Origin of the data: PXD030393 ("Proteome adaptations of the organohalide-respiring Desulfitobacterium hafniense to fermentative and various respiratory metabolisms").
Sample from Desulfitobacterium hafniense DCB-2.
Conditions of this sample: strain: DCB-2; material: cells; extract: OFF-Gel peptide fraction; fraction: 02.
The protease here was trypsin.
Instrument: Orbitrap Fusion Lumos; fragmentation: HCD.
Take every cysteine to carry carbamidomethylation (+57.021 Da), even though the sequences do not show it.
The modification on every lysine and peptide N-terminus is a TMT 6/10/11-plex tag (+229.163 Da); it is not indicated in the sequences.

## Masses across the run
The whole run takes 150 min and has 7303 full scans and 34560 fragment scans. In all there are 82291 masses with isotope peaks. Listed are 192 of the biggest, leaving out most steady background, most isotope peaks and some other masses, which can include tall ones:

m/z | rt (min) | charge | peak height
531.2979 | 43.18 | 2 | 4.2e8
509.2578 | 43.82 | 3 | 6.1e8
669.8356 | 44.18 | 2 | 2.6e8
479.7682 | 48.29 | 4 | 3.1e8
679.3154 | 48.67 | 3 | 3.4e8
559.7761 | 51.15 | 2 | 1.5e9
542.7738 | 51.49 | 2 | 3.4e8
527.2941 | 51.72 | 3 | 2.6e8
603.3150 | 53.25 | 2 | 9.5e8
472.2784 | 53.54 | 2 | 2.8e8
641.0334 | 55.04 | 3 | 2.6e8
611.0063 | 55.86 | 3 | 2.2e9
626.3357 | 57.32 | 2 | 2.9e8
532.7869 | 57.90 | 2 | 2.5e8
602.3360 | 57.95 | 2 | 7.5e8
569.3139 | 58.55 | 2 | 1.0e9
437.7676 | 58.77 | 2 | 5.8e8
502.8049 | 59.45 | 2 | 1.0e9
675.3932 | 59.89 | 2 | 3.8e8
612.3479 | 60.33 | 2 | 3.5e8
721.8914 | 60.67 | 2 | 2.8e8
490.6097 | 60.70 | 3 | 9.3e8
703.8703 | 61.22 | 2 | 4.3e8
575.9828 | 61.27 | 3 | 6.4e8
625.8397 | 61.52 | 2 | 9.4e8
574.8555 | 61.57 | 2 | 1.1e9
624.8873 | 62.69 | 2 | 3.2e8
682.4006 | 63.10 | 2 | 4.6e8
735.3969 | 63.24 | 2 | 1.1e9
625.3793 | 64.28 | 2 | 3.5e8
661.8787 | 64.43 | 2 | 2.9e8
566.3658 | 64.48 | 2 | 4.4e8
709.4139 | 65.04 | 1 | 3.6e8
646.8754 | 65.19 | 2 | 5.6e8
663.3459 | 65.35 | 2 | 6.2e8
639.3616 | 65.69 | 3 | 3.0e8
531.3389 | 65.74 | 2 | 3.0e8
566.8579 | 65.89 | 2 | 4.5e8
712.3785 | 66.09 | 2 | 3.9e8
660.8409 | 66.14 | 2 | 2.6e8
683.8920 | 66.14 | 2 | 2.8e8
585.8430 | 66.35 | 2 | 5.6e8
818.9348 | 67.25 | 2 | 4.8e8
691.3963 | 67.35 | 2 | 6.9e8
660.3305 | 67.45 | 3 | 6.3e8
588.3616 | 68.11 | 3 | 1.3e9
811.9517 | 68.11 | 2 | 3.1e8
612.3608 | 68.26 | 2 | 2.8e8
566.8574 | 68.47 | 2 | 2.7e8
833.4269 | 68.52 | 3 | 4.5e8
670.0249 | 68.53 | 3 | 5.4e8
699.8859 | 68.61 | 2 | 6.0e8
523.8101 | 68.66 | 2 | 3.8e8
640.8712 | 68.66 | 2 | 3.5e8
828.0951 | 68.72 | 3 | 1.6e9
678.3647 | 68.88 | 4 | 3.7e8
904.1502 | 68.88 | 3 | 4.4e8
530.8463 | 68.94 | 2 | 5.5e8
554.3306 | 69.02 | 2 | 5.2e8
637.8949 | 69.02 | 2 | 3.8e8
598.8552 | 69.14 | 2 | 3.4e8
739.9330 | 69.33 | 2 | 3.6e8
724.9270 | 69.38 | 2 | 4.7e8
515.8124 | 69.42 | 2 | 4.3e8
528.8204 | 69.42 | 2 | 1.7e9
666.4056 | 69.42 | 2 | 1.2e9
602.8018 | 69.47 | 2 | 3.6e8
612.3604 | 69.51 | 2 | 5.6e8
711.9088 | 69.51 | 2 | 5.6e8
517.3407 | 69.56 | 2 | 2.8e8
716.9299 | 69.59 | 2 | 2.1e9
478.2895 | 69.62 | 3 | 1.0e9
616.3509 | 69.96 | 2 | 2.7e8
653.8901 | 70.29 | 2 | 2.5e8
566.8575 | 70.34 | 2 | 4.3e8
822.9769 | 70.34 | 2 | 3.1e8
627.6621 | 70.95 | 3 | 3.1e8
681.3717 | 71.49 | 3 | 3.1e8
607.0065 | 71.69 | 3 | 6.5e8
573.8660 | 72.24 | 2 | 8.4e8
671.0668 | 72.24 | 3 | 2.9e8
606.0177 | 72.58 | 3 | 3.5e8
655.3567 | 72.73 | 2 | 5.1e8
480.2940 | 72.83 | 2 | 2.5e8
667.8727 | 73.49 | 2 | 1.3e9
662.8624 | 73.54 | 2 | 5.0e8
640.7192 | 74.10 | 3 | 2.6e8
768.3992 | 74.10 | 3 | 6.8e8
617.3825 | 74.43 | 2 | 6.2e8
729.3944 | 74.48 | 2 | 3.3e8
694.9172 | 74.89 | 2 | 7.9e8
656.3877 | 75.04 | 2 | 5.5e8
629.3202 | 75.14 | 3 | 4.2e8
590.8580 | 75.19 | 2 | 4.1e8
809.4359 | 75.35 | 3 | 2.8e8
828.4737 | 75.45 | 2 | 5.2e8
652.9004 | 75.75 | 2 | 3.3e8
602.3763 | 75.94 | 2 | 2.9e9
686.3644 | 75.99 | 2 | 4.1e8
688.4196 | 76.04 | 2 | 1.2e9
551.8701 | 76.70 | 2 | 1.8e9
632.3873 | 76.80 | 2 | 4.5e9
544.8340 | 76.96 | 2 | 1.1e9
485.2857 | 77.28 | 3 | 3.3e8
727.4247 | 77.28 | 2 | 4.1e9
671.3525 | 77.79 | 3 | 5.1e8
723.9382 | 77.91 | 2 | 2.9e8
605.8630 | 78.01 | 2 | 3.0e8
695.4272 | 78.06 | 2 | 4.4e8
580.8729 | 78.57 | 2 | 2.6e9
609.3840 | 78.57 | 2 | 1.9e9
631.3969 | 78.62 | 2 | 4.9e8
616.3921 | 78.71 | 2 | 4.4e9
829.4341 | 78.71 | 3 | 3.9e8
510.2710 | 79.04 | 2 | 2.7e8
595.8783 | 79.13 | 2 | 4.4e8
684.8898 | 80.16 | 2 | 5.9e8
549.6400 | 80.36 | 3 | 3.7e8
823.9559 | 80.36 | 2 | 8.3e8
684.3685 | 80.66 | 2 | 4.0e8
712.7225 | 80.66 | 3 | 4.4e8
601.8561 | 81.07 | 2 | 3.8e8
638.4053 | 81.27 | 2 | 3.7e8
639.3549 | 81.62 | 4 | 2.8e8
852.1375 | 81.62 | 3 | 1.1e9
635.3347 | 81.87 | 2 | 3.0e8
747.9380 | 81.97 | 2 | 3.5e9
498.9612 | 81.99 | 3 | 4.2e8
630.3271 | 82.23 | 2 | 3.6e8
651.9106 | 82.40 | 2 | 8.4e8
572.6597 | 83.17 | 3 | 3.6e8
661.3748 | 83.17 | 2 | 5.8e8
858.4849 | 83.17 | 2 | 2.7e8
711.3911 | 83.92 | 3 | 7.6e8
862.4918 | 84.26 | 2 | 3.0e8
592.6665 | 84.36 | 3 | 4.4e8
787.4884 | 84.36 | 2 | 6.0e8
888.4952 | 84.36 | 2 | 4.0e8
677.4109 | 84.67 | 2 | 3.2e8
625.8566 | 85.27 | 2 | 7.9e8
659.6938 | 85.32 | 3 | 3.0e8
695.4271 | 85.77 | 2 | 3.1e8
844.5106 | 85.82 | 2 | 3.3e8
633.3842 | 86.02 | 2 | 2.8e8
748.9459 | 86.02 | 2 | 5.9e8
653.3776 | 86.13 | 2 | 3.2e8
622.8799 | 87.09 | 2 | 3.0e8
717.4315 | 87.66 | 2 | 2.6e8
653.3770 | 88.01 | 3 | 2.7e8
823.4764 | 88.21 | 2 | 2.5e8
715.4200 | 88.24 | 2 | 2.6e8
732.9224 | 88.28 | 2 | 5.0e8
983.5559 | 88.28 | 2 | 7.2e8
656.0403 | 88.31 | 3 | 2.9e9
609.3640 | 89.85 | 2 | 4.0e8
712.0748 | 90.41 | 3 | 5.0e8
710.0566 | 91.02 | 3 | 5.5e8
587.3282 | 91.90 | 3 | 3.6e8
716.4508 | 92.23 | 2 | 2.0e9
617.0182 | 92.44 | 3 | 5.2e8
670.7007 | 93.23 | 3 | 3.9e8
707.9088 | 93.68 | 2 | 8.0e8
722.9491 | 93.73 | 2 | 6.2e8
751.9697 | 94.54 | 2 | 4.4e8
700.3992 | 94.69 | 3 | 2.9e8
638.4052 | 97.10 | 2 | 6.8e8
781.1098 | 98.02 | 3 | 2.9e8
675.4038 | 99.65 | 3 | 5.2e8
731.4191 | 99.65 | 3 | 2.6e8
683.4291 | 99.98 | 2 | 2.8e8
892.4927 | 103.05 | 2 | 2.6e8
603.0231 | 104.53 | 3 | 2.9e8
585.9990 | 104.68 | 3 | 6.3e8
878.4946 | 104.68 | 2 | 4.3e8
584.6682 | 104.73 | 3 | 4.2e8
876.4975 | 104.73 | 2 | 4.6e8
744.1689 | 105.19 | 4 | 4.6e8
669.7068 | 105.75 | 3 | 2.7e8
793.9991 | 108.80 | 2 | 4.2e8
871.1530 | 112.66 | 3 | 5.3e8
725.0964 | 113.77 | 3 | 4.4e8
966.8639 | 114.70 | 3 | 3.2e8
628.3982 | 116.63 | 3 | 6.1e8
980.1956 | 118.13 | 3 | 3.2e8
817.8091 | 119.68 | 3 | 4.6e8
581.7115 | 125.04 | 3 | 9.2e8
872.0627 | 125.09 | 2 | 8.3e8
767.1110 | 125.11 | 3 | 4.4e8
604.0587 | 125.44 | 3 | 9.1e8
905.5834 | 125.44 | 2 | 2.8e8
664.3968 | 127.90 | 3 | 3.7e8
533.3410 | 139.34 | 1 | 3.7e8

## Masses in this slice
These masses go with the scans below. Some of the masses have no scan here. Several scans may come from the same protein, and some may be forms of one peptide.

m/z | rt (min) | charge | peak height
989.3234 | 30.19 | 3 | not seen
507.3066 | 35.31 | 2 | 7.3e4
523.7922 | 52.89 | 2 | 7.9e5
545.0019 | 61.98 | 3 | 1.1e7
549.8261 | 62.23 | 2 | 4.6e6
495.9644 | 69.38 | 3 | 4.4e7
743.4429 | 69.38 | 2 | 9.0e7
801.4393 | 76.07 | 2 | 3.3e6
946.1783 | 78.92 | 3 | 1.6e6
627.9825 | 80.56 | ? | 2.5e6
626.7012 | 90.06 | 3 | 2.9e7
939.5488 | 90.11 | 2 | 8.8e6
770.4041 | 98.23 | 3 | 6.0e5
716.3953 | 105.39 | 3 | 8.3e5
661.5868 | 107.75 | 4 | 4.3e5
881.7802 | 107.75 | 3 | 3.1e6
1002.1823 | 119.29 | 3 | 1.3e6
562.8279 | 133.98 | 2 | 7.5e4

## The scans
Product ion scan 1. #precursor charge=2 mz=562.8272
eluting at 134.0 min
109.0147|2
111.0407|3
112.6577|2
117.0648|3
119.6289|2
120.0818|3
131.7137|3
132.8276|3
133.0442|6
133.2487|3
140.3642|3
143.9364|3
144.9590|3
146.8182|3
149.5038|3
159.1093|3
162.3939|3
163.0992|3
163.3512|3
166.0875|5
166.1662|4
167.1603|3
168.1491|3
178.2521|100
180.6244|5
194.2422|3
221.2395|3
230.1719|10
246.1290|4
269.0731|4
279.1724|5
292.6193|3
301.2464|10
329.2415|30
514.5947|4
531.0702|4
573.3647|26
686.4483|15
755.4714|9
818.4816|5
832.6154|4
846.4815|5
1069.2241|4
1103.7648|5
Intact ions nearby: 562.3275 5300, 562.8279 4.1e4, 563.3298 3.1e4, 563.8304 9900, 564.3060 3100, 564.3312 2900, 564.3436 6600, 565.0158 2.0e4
Peptide: VPFLCLF (95%)
From: Uncharacterized protein (Dhaf_4042, B8FT36)
Annotation:
imm(F)	120.0818
imm(C(cam))	133.0442
y1+	166.0875
intact tag	230.1719
y2+	279.1724
a1+	301.2464
b1+	329.2415
b3+	573.3647
b4+	686.4483
a5+	818.4816
b5+	846.4815

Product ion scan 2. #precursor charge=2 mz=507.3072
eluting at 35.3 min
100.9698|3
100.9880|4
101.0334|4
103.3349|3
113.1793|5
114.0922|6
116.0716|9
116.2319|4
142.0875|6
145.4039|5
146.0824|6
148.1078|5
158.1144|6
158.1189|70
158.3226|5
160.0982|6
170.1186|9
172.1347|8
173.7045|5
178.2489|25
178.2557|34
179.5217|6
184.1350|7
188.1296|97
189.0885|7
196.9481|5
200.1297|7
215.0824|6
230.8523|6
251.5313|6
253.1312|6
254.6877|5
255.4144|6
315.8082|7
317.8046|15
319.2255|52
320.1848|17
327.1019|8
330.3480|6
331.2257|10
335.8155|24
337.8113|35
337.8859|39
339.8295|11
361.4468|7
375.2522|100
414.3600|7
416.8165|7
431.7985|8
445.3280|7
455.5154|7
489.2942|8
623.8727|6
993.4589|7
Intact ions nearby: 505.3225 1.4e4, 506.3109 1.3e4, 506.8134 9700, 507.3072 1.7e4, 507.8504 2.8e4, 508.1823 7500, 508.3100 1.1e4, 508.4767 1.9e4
Peptide: none found

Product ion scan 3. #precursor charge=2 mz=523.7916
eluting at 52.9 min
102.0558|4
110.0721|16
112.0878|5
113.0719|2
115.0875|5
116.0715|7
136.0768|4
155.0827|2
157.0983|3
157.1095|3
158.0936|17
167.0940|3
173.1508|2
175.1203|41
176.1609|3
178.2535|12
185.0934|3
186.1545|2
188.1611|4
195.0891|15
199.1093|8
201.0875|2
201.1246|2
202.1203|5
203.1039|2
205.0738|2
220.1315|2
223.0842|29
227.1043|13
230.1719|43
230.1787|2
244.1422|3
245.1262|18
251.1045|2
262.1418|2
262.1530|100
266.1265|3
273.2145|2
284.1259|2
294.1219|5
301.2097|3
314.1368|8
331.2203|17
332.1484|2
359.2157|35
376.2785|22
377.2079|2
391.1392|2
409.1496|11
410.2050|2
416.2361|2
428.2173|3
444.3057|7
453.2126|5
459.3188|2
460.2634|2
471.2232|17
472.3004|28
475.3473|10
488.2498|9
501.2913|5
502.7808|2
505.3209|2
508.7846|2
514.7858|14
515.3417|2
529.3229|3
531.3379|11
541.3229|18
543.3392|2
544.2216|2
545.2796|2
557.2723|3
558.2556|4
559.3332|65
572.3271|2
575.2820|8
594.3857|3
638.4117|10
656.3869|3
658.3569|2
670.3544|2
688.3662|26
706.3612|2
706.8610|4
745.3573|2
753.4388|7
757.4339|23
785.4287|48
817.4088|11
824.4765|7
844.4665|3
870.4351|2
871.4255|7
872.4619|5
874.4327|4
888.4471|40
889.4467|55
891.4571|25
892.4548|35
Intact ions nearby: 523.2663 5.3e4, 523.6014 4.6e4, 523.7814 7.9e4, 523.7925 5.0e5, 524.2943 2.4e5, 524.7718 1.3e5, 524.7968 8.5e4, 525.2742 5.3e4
Peptide: ELSPESR (99%)
From: Fumarate reductase/succinate dehydrogenase flavoprotein domain protein (Dhaf_0571, B8FUZ1)
Annotation:
imm(E)	102.0558
imm(R-NH3)	112.0878
internal SP-CO	157.0983
y1-H2O+	157.1095
y1-NH3+	158.0936
y1+	175.1203
internal SP	185.0934
internal PE-CO	199.1093
internal LS	201.1246
internal PE	227.1043
intact tag	230.1719
y2-H2O+	244.1422
y2-NH3+	245.1262
y2+	262.1530
internal SPE	314.1368
a1+	331.2203
b1+	359.2157
a2+	444.3057
y4-NH3+	471.2232
b2+	472.3004
y4+	488.2498
parent-H2O++	514.7858
a3+	531.3379
b3-H2O+	541.3229
y5-H2O+	557.2723
y5-NH3+	558.2556
b3+	559.3332
y5+	575.2820
b4+	656.3869
y6-H2O+	670.3544
y6+	688.3662
a5+	757.4339
b5+	785.4287
a6+	844.4665
b6+	872.4619

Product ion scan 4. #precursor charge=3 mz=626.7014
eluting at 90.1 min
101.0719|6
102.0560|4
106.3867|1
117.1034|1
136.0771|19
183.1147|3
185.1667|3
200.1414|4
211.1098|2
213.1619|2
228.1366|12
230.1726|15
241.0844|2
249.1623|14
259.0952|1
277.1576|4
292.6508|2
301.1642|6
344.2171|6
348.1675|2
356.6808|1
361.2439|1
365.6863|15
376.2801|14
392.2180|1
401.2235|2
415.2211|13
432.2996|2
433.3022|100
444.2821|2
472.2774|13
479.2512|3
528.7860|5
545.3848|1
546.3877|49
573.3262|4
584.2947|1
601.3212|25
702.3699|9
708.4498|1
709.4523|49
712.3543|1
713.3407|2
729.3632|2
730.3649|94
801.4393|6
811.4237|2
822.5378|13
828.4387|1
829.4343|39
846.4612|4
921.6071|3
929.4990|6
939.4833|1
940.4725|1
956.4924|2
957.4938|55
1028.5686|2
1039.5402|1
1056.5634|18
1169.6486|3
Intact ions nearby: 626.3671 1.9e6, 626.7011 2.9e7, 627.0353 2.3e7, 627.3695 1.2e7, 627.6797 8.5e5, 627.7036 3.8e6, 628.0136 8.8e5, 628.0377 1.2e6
Peptide: NQEEVQVIYIGK (99%)
From: Uncharacterized protein (Dhaf_4042, B8FT36)
Annotation:
imm(Q)	101.0719
imm(E)	102.0560
imm(Y)	136.0771
internal VI-CO	185.1667
internal VQ-CO	200.1414
internal VI	213.1619
internal VQ	228.1366
intact tag	230.1726
internal EE-H2O	241.0844
internal IY-CO	249.1623
internal EE	259.0952
internal IY	277.1576
b1+	344.2171
y1+	376.2801
y2+	433.3022
a2+	444.2821
b2+	472.2774
y3+	546.3877
a3+	573.3262
b3-NH3+	584.2947
b3+	601.3212
a4+	702.3699
y4+	709.4523
b4-H2O+	712.3543
b4-NH3+	713.3407
b4+	730.3649
a5+	801.4393
b5-H2O+	811.4237
y5+	822.5378
b5+	829.4343
y6+	921.6071
a6+	929.4990
b6-H2O+	939.4833
b6-NH3+	940.4725
b6+	957.4938
a7+	1028.5686
b7-NH3+	1039.5402
b7+	1056.5634
b8+	1169.6486

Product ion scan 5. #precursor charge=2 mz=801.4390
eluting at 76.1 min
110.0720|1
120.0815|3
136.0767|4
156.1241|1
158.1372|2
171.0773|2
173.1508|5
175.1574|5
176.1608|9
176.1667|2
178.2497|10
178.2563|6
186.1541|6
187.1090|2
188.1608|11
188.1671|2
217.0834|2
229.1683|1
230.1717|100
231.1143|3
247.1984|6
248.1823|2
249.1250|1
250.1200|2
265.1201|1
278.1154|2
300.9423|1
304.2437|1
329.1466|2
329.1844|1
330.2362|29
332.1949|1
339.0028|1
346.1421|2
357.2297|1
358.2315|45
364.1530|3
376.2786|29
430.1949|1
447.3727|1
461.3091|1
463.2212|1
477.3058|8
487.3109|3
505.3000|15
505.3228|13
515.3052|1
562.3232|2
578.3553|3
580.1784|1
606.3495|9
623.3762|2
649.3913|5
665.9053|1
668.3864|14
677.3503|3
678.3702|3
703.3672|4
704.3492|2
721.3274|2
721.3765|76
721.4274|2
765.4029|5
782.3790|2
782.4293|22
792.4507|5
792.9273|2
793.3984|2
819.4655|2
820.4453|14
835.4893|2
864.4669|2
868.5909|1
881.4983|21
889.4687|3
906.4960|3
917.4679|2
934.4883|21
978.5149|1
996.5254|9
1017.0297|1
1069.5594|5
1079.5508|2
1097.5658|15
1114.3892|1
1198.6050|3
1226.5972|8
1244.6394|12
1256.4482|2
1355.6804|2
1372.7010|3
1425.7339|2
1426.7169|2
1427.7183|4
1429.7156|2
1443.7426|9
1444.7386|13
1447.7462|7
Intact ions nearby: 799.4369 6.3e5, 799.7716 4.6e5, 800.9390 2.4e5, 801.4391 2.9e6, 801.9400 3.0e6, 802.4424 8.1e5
Peptide: QFTDVNYEK (99%)
From: Uncharacterized protein (Dhaf_4679, B8FXS5)
Annotation:
imm(F)	120.0815
imm(Y)	136.0767
internal TD	217.0834
intact tag	230.1717
internal FT-H2O	231.1143
internal FT	249.1250
internal NY-CO	250.1200
internal NY	278.1154
internal DVN	329.1466
a1+	330.2362
internal FTD-H2O	346.1421
b1+	358.2315
internal FTD	364.1530
y1+	376.2786
internal TDVN	430.1949
internal FTDV	463.2212
a2+	477.3058
y2-H2O+	487.3109
b2+	505.3000
y2+	505.3228
a3+	578.3553
b3+	606.3495
y3+	668.3864
b4-H2O+	703.3672
b4-NH3+	704.3492
b4+	721.3765
y4-NH3+	765.4029
y4+	782.4293
a5+	792.4507
parent-NH3++	792.9273
b5+	820.4453
y5-NH3+	864.4669
y5+	881.4983
a6+	906.4960
b6-NH3+	917.4679
b6+	934.4883
y6-H2O+	978.5149
y6+	996.5254
b7-H2O+	1079.5508
a8+	1198.6050
b8+	1226.5972
y8+	1244.6394

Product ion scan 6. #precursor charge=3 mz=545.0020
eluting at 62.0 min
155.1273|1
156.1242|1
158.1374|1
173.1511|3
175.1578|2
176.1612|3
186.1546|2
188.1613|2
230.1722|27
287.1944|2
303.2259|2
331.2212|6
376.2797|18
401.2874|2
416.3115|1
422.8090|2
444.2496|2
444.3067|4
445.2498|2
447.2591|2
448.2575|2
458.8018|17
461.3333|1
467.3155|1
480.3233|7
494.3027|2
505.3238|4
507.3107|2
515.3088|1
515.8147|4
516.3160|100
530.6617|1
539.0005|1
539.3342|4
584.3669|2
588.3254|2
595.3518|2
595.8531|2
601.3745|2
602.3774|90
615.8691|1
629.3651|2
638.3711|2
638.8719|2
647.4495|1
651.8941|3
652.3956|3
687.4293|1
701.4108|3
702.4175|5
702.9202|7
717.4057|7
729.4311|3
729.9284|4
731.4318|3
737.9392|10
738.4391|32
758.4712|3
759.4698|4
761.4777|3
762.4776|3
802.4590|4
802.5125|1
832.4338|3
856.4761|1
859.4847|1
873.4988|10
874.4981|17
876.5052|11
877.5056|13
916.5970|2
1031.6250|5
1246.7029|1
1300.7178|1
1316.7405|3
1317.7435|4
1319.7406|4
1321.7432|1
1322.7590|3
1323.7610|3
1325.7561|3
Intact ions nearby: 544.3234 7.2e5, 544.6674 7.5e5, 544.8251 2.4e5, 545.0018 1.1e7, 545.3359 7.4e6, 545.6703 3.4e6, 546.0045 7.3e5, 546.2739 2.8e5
Peptide: TLKDDPEK (99%)
From: Mycofactocin maturase MftC (Dhaf_3352, B8G2M0)
Annotation:
intact tag	230.1722
a1+	303.2259
b1+	331.2212
y1+	376.2797
b3++	401.2874
a2+	416.3115
b2+	444.3067
b4++	458.8018
y2+	505.3238
b5-H2O++	507.3107
b5++	516.3160
parent-H2O+++	539.0005
y3-H2O+	584.3669
internal KDD	588.3254
y6++	595.3518
y6++ M+1	595.8531
y3+	602.3774
b7++	629.3651
y7++	651.8941
y7++ M+1	652.3956
internal LKDD	701.4108
y4+	717.4057
y5+	832.4338
b4+	916.5970
b5+	1031.6250

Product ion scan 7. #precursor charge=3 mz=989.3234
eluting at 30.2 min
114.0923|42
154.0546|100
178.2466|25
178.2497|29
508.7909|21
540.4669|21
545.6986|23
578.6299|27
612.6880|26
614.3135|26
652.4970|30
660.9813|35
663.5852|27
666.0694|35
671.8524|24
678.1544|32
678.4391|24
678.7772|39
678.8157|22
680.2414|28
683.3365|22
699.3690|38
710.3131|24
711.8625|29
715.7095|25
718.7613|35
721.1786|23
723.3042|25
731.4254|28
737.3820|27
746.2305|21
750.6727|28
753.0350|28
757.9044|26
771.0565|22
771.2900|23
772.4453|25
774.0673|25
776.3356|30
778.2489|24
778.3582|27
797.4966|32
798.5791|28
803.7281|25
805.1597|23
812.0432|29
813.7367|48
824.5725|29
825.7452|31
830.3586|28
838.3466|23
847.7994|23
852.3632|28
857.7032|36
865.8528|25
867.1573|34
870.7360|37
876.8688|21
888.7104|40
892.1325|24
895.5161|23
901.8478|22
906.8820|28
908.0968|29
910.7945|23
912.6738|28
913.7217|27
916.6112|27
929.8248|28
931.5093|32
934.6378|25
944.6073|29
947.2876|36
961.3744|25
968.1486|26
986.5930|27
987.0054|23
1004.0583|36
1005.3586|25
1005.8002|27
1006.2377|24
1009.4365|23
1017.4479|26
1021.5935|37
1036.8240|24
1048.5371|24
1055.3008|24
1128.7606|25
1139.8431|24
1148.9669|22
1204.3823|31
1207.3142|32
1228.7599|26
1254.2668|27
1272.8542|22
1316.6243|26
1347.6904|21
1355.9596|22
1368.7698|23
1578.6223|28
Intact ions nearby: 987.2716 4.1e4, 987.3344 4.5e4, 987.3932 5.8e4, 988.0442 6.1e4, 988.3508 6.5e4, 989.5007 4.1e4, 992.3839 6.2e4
Peptide: not identified

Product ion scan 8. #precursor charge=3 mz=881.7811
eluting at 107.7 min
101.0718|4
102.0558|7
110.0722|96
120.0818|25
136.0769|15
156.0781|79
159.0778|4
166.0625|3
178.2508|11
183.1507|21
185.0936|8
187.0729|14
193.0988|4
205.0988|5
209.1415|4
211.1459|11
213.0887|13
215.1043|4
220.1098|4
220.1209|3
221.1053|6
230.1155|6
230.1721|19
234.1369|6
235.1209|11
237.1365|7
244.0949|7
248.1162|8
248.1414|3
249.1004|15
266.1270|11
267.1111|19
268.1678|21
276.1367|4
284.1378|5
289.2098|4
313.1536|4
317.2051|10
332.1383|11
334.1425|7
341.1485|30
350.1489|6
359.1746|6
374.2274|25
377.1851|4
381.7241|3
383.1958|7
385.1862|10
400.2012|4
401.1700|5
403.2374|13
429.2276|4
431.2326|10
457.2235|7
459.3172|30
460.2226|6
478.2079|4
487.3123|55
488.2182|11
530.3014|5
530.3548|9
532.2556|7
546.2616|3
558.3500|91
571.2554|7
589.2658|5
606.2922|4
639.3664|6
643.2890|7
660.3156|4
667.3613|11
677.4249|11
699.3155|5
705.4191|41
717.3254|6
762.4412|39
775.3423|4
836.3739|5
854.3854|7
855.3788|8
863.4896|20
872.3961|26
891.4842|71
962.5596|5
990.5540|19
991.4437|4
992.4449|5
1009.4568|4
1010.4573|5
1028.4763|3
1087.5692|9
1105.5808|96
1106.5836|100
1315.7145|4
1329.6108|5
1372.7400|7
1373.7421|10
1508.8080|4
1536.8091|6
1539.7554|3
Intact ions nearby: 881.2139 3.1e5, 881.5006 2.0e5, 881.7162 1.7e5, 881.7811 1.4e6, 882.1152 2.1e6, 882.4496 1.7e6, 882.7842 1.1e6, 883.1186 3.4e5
Peptide: SGIAFGEVDPLGYVHPDQFTQH (99%)
From: Mycofactocin maturase MftC (Dhaf_3352, B8G2M0)
Annotation:
imm(Q)	101.0718
imm(E)	102.0558
imm(H)	110.0722
imm(F)	120.0818
imm(Y)	136.0769
y1+	156.0781
internal GE-CO	159.0778
internal PL-CO	183.1507
internal DP-CO	185.0936
internal GE	187.0729
y3++	193.0988
internal FG	205.0988
internal VH-CO	209.1415
internal PL	211.1459
internal DP	213.0887
internal VD	215.1043
internal TQ	230.1155
intact tag	230.1721
internal HP	235.1209
internal VH	237.1365
internal DQ	244.0949
internal QF-CO	248.1414
y2-H2O+	266.1270
y2-NH3+	267.1111
internal PLG	268.1678
internal QF	276.1367
y2+	284.1378
a1+	289.2098
b1+	317.2051
internal FGE	334.1425
internal PDQ	341.1485
internal HPD	350.1489
internal QFT-H2O	359.1746
b2+	374.2274
internal QFT	377.1851
internal DPLG	383.1958
y3+	385.1862
internal YVH	400.2012
internal GEVD	401.1700
internal PLGY	431.2326
internal GYVH	457.2235
a3+	459.3172
internal HPDQ	478.2079
b3+	487.3123
internal PDQF	488.2182
internal PLGYV	530.3014
a4+	530.3548
y4+	532.2556
b4+	558.3500
internal PDQFT	589.2658
y5-NH3+	643.2890
y5+	660.3156
internal PLGYVH	667.3613
a5+	677.4249
b5+	705.4191
internal PDQFTQ	717.3254
b6+	762.4412
y6+	775.3423
y7-H2O+	854.3854
a7+	863.4896
y7+	872.3961
b7+	891.4842
a8+	962.5596
b8+	990.5540
y8-H2O+	991.4437
y8-H2O+ M+1	992.4449
y8+	1009.4568
y8+ M+1	1010.4573
b9-H2O+	1087.5692
b9+	1105.5808
b9+ M+1	1106.5836
b11+	1315.7145
b12+	1372.7400
b12+ M+1	1373.7421

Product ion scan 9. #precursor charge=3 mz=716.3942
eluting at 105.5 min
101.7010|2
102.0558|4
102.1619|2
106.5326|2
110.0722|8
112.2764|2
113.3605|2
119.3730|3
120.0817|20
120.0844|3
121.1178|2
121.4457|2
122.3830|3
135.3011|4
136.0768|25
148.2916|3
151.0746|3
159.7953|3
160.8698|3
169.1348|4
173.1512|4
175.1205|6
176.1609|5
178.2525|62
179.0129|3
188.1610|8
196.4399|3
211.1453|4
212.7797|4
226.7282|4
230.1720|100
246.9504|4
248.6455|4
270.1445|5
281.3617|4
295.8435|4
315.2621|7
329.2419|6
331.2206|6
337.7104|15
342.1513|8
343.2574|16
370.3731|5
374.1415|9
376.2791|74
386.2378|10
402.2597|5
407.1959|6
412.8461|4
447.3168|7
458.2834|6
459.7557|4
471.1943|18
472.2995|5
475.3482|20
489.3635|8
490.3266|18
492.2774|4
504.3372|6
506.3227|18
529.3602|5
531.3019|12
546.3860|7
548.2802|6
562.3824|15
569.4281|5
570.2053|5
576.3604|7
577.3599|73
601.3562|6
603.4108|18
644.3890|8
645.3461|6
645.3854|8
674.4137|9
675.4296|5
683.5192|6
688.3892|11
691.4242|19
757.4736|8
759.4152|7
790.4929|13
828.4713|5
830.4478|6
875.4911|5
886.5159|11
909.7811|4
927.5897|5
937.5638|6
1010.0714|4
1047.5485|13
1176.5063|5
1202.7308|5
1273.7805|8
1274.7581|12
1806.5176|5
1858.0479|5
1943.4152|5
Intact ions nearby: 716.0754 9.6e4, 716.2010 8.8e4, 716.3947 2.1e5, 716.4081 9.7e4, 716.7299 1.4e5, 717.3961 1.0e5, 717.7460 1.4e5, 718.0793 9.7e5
Peptide: LYAPPM(+15.99)EYFVESVK (99%)
From: Uncharacterized protein (Dhaf_1774, B8FQ06)
Annotation:
imm(E)	102.0558
imm(F)	120.0817
imm(Y)	136.0768
intact tag	230.1720
a1+	315.2621
internal PPM(+15.99)	342.1513
b1+	343.2574
internal PM(+15.99)E	374.1415
y1+	376.2791
internal PPM(+15.99)E	471.1943
y2+	475.3482
b2+	506.3227
y3+	562.3824
b3+	577.3599
b4+	674.4137
y4+	691.4242
y5+	790.4929
y6+	937.5638
b7+	1047.5485

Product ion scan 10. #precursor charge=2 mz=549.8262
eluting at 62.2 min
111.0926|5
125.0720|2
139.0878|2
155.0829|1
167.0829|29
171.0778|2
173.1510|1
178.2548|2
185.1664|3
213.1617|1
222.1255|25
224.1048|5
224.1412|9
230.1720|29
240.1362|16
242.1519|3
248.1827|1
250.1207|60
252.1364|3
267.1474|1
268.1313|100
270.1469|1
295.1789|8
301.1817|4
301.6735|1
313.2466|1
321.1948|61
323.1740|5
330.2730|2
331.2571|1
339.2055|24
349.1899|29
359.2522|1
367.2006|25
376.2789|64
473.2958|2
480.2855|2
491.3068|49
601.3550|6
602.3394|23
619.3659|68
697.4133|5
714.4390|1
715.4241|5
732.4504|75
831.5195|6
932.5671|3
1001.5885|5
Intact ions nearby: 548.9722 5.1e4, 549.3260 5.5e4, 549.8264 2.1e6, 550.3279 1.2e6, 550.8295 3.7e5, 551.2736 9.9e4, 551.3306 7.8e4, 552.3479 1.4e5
Peptide: unknown

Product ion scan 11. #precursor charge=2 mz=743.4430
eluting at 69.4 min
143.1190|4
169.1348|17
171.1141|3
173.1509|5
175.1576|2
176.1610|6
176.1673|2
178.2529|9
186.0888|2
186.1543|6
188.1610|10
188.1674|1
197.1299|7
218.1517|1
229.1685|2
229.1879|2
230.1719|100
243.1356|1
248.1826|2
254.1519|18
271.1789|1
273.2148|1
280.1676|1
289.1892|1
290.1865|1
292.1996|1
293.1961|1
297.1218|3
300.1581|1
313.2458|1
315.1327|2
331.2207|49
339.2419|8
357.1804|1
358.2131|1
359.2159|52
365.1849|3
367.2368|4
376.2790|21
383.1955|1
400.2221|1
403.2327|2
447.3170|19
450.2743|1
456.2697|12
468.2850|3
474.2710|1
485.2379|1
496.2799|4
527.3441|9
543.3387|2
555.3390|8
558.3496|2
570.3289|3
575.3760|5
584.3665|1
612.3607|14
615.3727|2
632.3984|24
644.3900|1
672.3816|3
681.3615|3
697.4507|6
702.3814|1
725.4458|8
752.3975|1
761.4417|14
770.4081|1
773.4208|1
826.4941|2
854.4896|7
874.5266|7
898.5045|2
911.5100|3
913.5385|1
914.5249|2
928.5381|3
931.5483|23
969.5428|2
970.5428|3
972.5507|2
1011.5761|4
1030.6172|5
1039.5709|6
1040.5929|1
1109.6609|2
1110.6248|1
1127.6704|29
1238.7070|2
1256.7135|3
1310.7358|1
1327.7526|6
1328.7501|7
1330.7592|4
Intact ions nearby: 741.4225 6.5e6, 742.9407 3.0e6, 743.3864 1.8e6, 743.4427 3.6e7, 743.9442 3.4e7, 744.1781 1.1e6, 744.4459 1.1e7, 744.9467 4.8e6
Peptide: EPVGLEGQAK (99%)
From: Uncharacterized protein (Dhaf_4042, B8FT36)
Annotation:
internal GL-CO	143.1190
internal PV-CO	169.1348
internal GL	171.1141
internal GQ	186.0888
internal PV	197.1299
intact tag	230.1719
internal LE	243.1356
internal PVG	254.1519
internal EGQ-H2O	297.1218
internal GLE	300.1581
internal EGQ	315.1327
a1+	331.2207
internal GLEG	357.1804
b1+	359.2159
internal PVGL	367.2368
y1+	376.2790
y2+	447.3170
b2+	456.2697
internal PVGLE	496.2799
a3+	527.3441
b3+	555.3390
y3-NH3+	558.3496
y3+	575.3760
a4+	584.3665
b4+	612.3607
y4-NH3+	615.3727
y4+	632.3984
a5+	697.4507
b5+	725.4458
y5+	761.4417
a6+	826.4941
b6+	854.4896
y6+	874.5266
b7+	911.5100
y7-H2O+	913.5385
y7-NH3+	914.5249
y7+	931.5483
a8+	1011.5761
y8+	1030.6172
b8+	1039.5709
y9-H2O+	1109.6609
y9+	1127.6704

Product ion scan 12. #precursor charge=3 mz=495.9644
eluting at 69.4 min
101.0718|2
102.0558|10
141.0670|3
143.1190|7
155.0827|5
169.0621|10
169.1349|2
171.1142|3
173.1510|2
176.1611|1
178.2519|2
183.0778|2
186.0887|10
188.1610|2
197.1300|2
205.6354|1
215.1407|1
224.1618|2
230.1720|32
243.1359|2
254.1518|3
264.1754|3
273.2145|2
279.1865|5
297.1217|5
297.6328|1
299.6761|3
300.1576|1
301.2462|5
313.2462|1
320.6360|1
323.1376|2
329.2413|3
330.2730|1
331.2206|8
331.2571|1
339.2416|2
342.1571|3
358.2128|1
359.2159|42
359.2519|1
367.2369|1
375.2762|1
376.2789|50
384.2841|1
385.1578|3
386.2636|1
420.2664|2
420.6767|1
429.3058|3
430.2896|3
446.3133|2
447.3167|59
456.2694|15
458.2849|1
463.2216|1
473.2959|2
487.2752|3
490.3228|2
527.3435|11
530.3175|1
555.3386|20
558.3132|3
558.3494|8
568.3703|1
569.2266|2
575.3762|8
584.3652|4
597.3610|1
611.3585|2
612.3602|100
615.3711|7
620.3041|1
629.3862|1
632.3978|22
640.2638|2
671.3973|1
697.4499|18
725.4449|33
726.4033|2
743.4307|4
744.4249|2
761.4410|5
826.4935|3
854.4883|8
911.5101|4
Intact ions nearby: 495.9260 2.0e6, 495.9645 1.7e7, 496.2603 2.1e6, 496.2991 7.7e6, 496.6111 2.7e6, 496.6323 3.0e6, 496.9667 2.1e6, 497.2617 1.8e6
Same neutral mass as scan 11, at another charge and at about the same time. Recurring here: scan 11's b5+, b6+, b7+, y1+, y2+, y3+, y4+ and y5+.
Peptide: EPVGLEGQAK (99%)
From: Uncharacterized protein (Dhaf_4042, B8FT36)
Annotation:
imm(Q)	101.0718
imm(E)	102.0558
internal GL-CO	143.1190
internal PV-CO	169.1349
internal GL	171.1142
internal GQ	186.0887
internal PV	197.1300
internal LE-CO	215.1407
y2++	224.1618
intact tag	230.1720
internal LE	243.1359
internal PVG	254.1518
internal GLE	300.1576
a1+	331.2206
b1+	359.2159
y1-NH3+	359.2519
internal PVGL	367.2369
y1+	376.2789
y2-H2O+	429.3058
y2-NH3+	430.2896
y2+	447.3167
b2+	456.2694
a3+	527.3435
b3+	555.3386
y3-NH3+	558.3494
y3+	575.3762
a4+	584.3652
b4+	612.3602
y4-NH3+	615.3711
y4+	632.3978
a5+	697.4499
b5+	725.4449
y5-H2O+	743.4307
y5+	761.4410
a6+	826.4935
b6+	854.4883
b7+	911.5101

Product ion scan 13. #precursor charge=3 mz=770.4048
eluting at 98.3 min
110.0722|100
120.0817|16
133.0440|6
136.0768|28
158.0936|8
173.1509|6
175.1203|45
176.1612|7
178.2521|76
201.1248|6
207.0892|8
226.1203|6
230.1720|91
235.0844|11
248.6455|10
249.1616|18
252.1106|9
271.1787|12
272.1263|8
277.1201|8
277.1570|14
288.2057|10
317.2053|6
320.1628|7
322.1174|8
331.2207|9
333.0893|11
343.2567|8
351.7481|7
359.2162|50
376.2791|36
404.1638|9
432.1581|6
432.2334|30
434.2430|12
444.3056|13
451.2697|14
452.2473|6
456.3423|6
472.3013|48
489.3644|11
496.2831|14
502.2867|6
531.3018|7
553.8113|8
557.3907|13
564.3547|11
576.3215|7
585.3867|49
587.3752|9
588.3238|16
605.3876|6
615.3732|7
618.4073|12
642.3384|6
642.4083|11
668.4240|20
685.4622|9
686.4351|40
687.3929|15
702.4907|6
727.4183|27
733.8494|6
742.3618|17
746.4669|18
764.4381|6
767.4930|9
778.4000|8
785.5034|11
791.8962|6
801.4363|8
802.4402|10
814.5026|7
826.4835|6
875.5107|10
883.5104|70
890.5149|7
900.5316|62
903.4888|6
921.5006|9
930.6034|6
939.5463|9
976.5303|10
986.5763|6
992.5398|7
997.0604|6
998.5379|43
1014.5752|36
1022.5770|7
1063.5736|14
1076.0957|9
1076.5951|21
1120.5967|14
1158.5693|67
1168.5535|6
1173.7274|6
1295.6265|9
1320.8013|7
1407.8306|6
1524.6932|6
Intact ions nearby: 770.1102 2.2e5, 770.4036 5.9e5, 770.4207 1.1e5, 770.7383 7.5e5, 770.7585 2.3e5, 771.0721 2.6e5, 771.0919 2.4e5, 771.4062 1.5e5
Peptide: EILTVDNHCDGVYLYLR (99%)
From: Mycofactocin maturase MftC (Dhaf_3352, B8G2M0)
Annotation:
imm(H)	110.0722
imm(C(cam))	133.0440
imm(Y)	136.0768
y1-NH3+	158.0936
y1+	175.1203
internal TV	201.1248
intact tag	230.1720
internal YL-CO	249.1616
internal NH	252.1106
y2-NH3+	271.1787
internal DGV	272.1263
internal YL	277.1570
y2+	288.2057
internal GVY	320.1628
a1+	331.2207
internal CDG	333.0893
b1+	359.2162
internal CDGV	432.1581
y3-NH3+	434.2430
a2+	444.3056
y3+	451.2697
b2+	472.3013
a3+	557.3907
y4+	564.3547
b8++	576.3215
b3+	585.3867
b4-H2O+	668.4240
b4+	686.4351
y5+	727.4183
b11-NH3++	733.8494
b11++	742.3618
b5-H2O+	767.4930
b5+	785.5034
b12++	791.8962
y6+	826.4835
y7+	883.5104
b6+	900.5316
a7+	986.5763
y8+	998.5379
b7+	1014.5752
y9+	1158.5693
y10+	1295.6265
y12+	1524.6932

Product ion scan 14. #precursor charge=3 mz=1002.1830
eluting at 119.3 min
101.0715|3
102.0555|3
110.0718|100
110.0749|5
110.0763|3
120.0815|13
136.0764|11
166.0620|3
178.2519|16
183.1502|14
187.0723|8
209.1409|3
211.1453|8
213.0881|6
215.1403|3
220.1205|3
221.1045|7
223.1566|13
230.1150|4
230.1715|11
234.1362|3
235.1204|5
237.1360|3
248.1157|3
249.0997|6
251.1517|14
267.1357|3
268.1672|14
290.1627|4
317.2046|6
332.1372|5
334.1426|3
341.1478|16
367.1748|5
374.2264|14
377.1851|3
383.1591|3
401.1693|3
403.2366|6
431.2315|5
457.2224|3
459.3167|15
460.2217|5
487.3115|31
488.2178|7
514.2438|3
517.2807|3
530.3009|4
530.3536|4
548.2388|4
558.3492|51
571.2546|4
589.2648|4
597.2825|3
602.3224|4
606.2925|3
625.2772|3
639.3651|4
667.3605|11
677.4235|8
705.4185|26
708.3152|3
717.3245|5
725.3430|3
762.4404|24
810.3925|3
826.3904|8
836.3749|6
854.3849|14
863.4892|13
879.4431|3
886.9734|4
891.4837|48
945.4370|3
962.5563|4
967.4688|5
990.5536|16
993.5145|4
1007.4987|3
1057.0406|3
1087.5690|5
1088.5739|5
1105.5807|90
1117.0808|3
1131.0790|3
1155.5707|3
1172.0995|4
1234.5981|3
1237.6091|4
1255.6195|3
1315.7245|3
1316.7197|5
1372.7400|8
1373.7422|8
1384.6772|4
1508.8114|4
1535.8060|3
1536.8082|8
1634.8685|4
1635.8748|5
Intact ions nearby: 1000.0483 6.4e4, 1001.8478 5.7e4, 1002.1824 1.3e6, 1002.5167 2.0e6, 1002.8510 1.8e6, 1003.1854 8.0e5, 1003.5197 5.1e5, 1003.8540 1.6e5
Compared with scan 8, this peptide measures about 361.21 Da heavier. Recurring here: that scan's b4+, b5+, b6+, b7+, b8+, b9+, b11+ and b12+. Shifted by that mass: that scan's y1+ to 517.2807 (y4+ here).
Peptide: SGIAFGEVDPLGYVHPDQFTQHITF (99%)
From: Mycofactocin maturase MftC (Dhaf_3352, B8G2M0)
Annotation:
imm(Q)	101.0715
imm(E)	102.0555
imm(H)	110.0718
imm(F)	120.0815
imm(Y)	136.0764
internal PL-CO	183.1502
internal GE	187.0723
internal VH-CO	209.1409
internal PL	211.1453
internal DP	213.0881
internal IT	215.1403
internal HI-CO	223.1566
internal TQ	230.1150
intact tag	230.1715
internal HP	235.1204
internal VH	237.1360
internal HI	251.1517
y2+	267.1357
internal PLG	268.1672
b1+	317.2046
internal FGE	334.1426
internal PDQ	341.1478
internal TQH	367.1748
b2+	374.2264
internal QFT	377.1851
internal GEVD	401.1693
internal PLGY	431.2315
internal GYVH	457.2224
a3+	459.3167
b3+	487.3115
internal PDQF	488.2178
internal FTQH	514.2438
y4+	517.2807
internal PLGYV	530.3009
a4+	530.3536
b4+	558.3492
internal PDQFT	589.2648
internal PLGYVH	667.3605
a5+	677.4235
b5+	705.4185
internal PDQFTQ	717.3245
b6+	762.4404
a7+	863.4892
b7+	891.4837
a8+	962.5563
b8+	990.5536
b9-H2O+	1087.5690
b9-H2O+ M+1	1088.5739
b9+	1105.5807
b11+	1315.7245
b12+	1372.7400
b12+ M+1	1373.7422
b13+	1535.8060
b14+	1634.8685
b14+ M+1	1635.8748

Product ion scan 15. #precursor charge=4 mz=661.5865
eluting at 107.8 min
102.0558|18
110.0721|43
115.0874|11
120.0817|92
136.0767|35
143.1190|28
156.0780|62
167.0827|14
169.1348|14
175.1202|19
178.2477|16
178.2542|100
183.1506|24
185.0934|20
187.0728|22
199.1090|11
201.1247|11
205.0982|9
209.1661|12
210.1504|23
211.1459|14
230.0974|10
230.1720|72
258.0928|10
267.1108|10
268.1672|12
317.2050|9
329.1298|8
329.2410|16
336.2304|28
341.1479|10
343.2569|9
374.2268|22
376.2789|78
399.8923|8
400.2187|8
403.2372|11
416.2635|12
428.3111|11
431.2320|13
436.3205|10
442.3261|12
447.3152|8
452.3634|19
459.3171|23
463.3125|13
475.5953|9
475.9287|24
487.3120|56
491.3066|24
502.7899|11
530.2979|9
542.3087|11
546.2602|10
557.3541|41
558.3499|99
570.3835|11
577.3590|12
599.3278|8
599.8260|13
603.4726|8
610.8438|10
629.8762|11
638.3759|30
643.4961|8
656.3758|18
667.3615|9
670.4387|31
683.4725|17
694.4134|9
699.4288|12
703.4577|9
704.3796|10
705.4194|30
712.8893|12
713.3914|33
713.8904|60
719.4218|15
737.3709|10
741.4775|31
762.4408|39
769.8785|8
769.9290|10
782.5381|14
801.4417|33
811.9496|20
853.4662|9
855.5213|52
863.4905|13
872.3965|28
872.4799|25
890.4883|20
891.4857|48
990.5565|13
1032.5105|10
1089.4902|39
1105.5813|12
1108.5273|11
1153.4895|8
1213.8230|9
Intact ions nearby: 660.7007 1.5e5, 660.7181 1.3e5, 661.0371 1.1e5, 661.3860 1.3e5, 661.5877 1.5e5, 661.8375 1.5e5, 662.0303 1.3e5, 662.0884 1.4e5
The same neutral mass as scan 8, at another charge and at about the same time. The peaks in common include scan 8's b4+, b5+, b6+, b7+, b8+, b9+, y1+ and y7+.
Peptide: SGIAFGEVDPLGYVHPDQFTQH (99%)
From: Mycofactocin maturase MftC (Dhaf_3352, B8G2M0)
Annotation:
imm(E)	102.0558
imm(H)	110.0721
imm(F)	120.0817
imm(Y)	136.0767
y1+	156.0780
intact tag	230.1720
y2-NH3+	267.1108
internal PLG	268.1672
b1+	317.2050
internal PDQ	341.1479
b2+	374.2268
internal PLGY	431.2320
a3+	459.3171
b3+	487.3120
internal PLGYV	530.2979
b4+	558.3499
internal PLGYVH	667.3615
b5+	705.4194
b6+	762.4408
y13++	769.8785
a7+	863.4905
y7+	872.3965
b7+	891.4857
b8+	990.5565
b9+	1105.5813
y9+	1108.5273

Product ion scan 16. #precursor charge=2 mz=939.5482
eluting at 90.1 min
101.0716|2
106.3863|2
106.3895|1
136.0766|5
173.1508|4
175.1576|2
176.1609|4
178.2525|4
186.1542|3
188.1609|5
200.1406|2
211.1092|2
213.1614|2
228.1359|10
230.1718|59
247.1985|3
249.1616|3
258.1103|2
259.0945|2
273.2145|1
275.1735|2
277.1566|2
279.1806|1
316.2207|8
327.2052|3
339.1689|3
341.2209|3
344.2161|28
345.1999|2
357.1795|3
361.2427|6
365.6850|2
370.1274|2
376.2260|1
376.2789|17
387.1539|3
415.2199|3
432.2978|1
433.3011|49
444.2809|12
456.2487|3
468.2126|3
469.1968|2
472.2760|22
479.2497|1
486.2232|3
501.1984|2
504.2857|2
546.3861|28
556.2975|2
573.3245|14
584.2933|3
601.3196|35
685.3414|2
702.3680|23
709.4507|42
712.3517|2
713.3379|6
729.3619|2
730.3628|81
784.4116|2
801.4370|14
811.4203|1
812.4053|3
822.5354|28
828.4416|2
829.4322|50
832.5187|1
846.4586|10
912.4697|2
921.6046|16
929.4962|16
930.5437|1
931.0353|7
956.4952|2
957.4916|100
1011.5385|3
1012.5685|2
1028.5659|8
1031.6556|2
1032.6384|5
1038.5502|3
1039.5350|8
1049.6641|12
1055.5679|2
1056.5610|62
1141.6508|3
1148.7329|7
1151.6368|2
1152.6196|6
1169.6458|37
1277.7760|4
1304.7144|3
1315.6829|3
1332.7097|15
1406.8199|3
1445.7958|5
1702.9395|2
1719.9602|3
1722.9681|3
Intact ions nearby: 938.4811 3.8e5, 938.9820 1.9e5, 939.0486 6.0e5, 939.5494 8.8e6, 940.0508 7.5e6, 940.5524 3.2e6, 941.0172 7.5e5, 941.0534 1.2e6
Same neutral mass as scan 4, in a different charge state and at about the same time. Recurring here: that scan's b7+, b8+, y1+, y2+, y3+, y4+, y5+ and y6+.
Peptide: NQEEVQVIYIGK (99%)
From: Uncharacterized protein (Dhaf_4042, B8FT36)
Annotation:
imm(Q)	101.0716
imm(Y)	136.0766
internal VQ-CO	200.1406
internal VI	213.1614
internal VQ	228.1359
intact tag	230.1718
internal IY-CO	249.1616
internal QE	258.1103
internal EE	259.0945
internal IY	277.1566
a1+	316.2207
internal VQV	327.2052
internal EVQ-H2O	339.1689
internal QVI	341.2209
b1+	344.2161
internal EVQ	357.1795
internal VIY	376.2260
y1+	376.2789
internal QEE	387.1539
y2+	433.3011
a2+	444.2809
internal EVQV	456.2487
b2+	472.2760
internal QEEV	486.2232
internal QVIY	504.2857
y3+	546.3861
a3+	573.3245
b3-NH3+	584.2933
b3+	601.3196
a4+	702.3680
y4+	709.4507
b4-H2O+	712.3517
b4-NH3+	713.3379
b4+	730.3628
a5+	801.4370
b5-H2O+	811.4203
b5-NH3+	812.4053
y5+	822.5354
b5+	829.4322
y6+	921.6046
a6+	929.4962
parent-H2O++	930.5437
parent-NH3++	931.0353
b6+	957.4916
a7+	1028.5659
y7-NH3+	1032.6384
b7-H2O+	1038.5502
b7-NH3+	1039.5350
y7+	1049.6641
b7+	1056.5610
a8+	1141.6508
y8+	1148.7329
b8-H2O+	1151.6368
b8-NH3+	1152.6196
b8+	1169.6458
y9+	1277.7760
a9+	1304.7144
b9-NH3+	1315.6829
b9+	1332.7097
y10+	1406.8199
b10+	1445.7958

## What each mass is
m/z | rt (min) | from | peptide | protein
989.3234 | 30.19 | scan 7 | unlabelled | -
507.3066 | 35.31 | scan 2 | unlabelled | -
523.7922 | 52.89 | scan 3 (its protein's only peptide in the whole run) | ELSPESR | Fumarate reductase/succinate dehydrogenase flavoprotein domain protein (B8FUZ1) (rests on one peptide)
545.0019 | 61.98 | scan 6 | TLKDDPEK | Mycofactocin maturase MftC (B8G2M0)
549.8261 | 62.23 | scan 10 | unlabelled | -
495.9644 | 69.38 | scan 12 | EPVGLEGQAK | Uncharacterized protein (B8FT36)
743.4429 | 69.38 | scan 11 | EPVGLEGQAK | Uncharacterized protein (B8FT36)
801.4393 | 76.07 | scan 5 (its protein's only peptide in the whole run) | QFTDVNYEK | Uncharacterized protein (B8FXS5) (rests on one peptide)
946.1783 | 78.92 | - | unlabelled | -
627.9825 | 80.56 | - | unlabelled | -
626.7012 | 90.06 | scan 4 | NQEEVQVIYIGK | Uncharacterized protein (B8FT36)
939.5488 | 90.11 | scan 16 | NQEEVQVIYIGK | Uncharacterized protein (B8FT36)
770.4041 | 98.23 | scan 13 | EILTVDNHCDGVYLYLR | Mycofactocin maturase MftC (B8G2M0)
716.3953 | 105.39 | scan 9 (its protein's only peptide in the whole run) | LYAPPM(+15.99)EYFVESVK | Uncharacterized protein (B8FQ06) (rests on one peptide)
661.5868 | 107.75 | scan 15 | SGIAFGEVDPLGYVHPDQFTQH | Mycofactocin maturase MftC (B8G2M0)
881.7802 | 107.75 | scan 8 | SGIAFGEVDPLGYVHPDQFTQH | Mycofactocin maturase MftC (B8G2M0)
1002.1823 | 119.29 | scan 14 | SGIAFGEVDPLGYVHPDQFTQHITF | Mycofactocin maturase MftC (B8G2M0)
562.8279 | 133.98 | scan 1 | VPFLCLF | Uncharacterized protein (B8FT36)

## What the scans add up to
- Scans 1, 4, 11, 12 and 16: 3 peptides of Uncharacterized protein (Dhaf_4042, B8FT36). These scans cover residues 48-59, 126-132 and 135-144 of its 155 residues.
- Scans 6, 8, 13, 14 and 15: 4 peptides of Mycofactocin maturase MftC (Dhaf_3352, B8G2M0). These scans cover residues 252-276 and 292-316 of its 391 residues.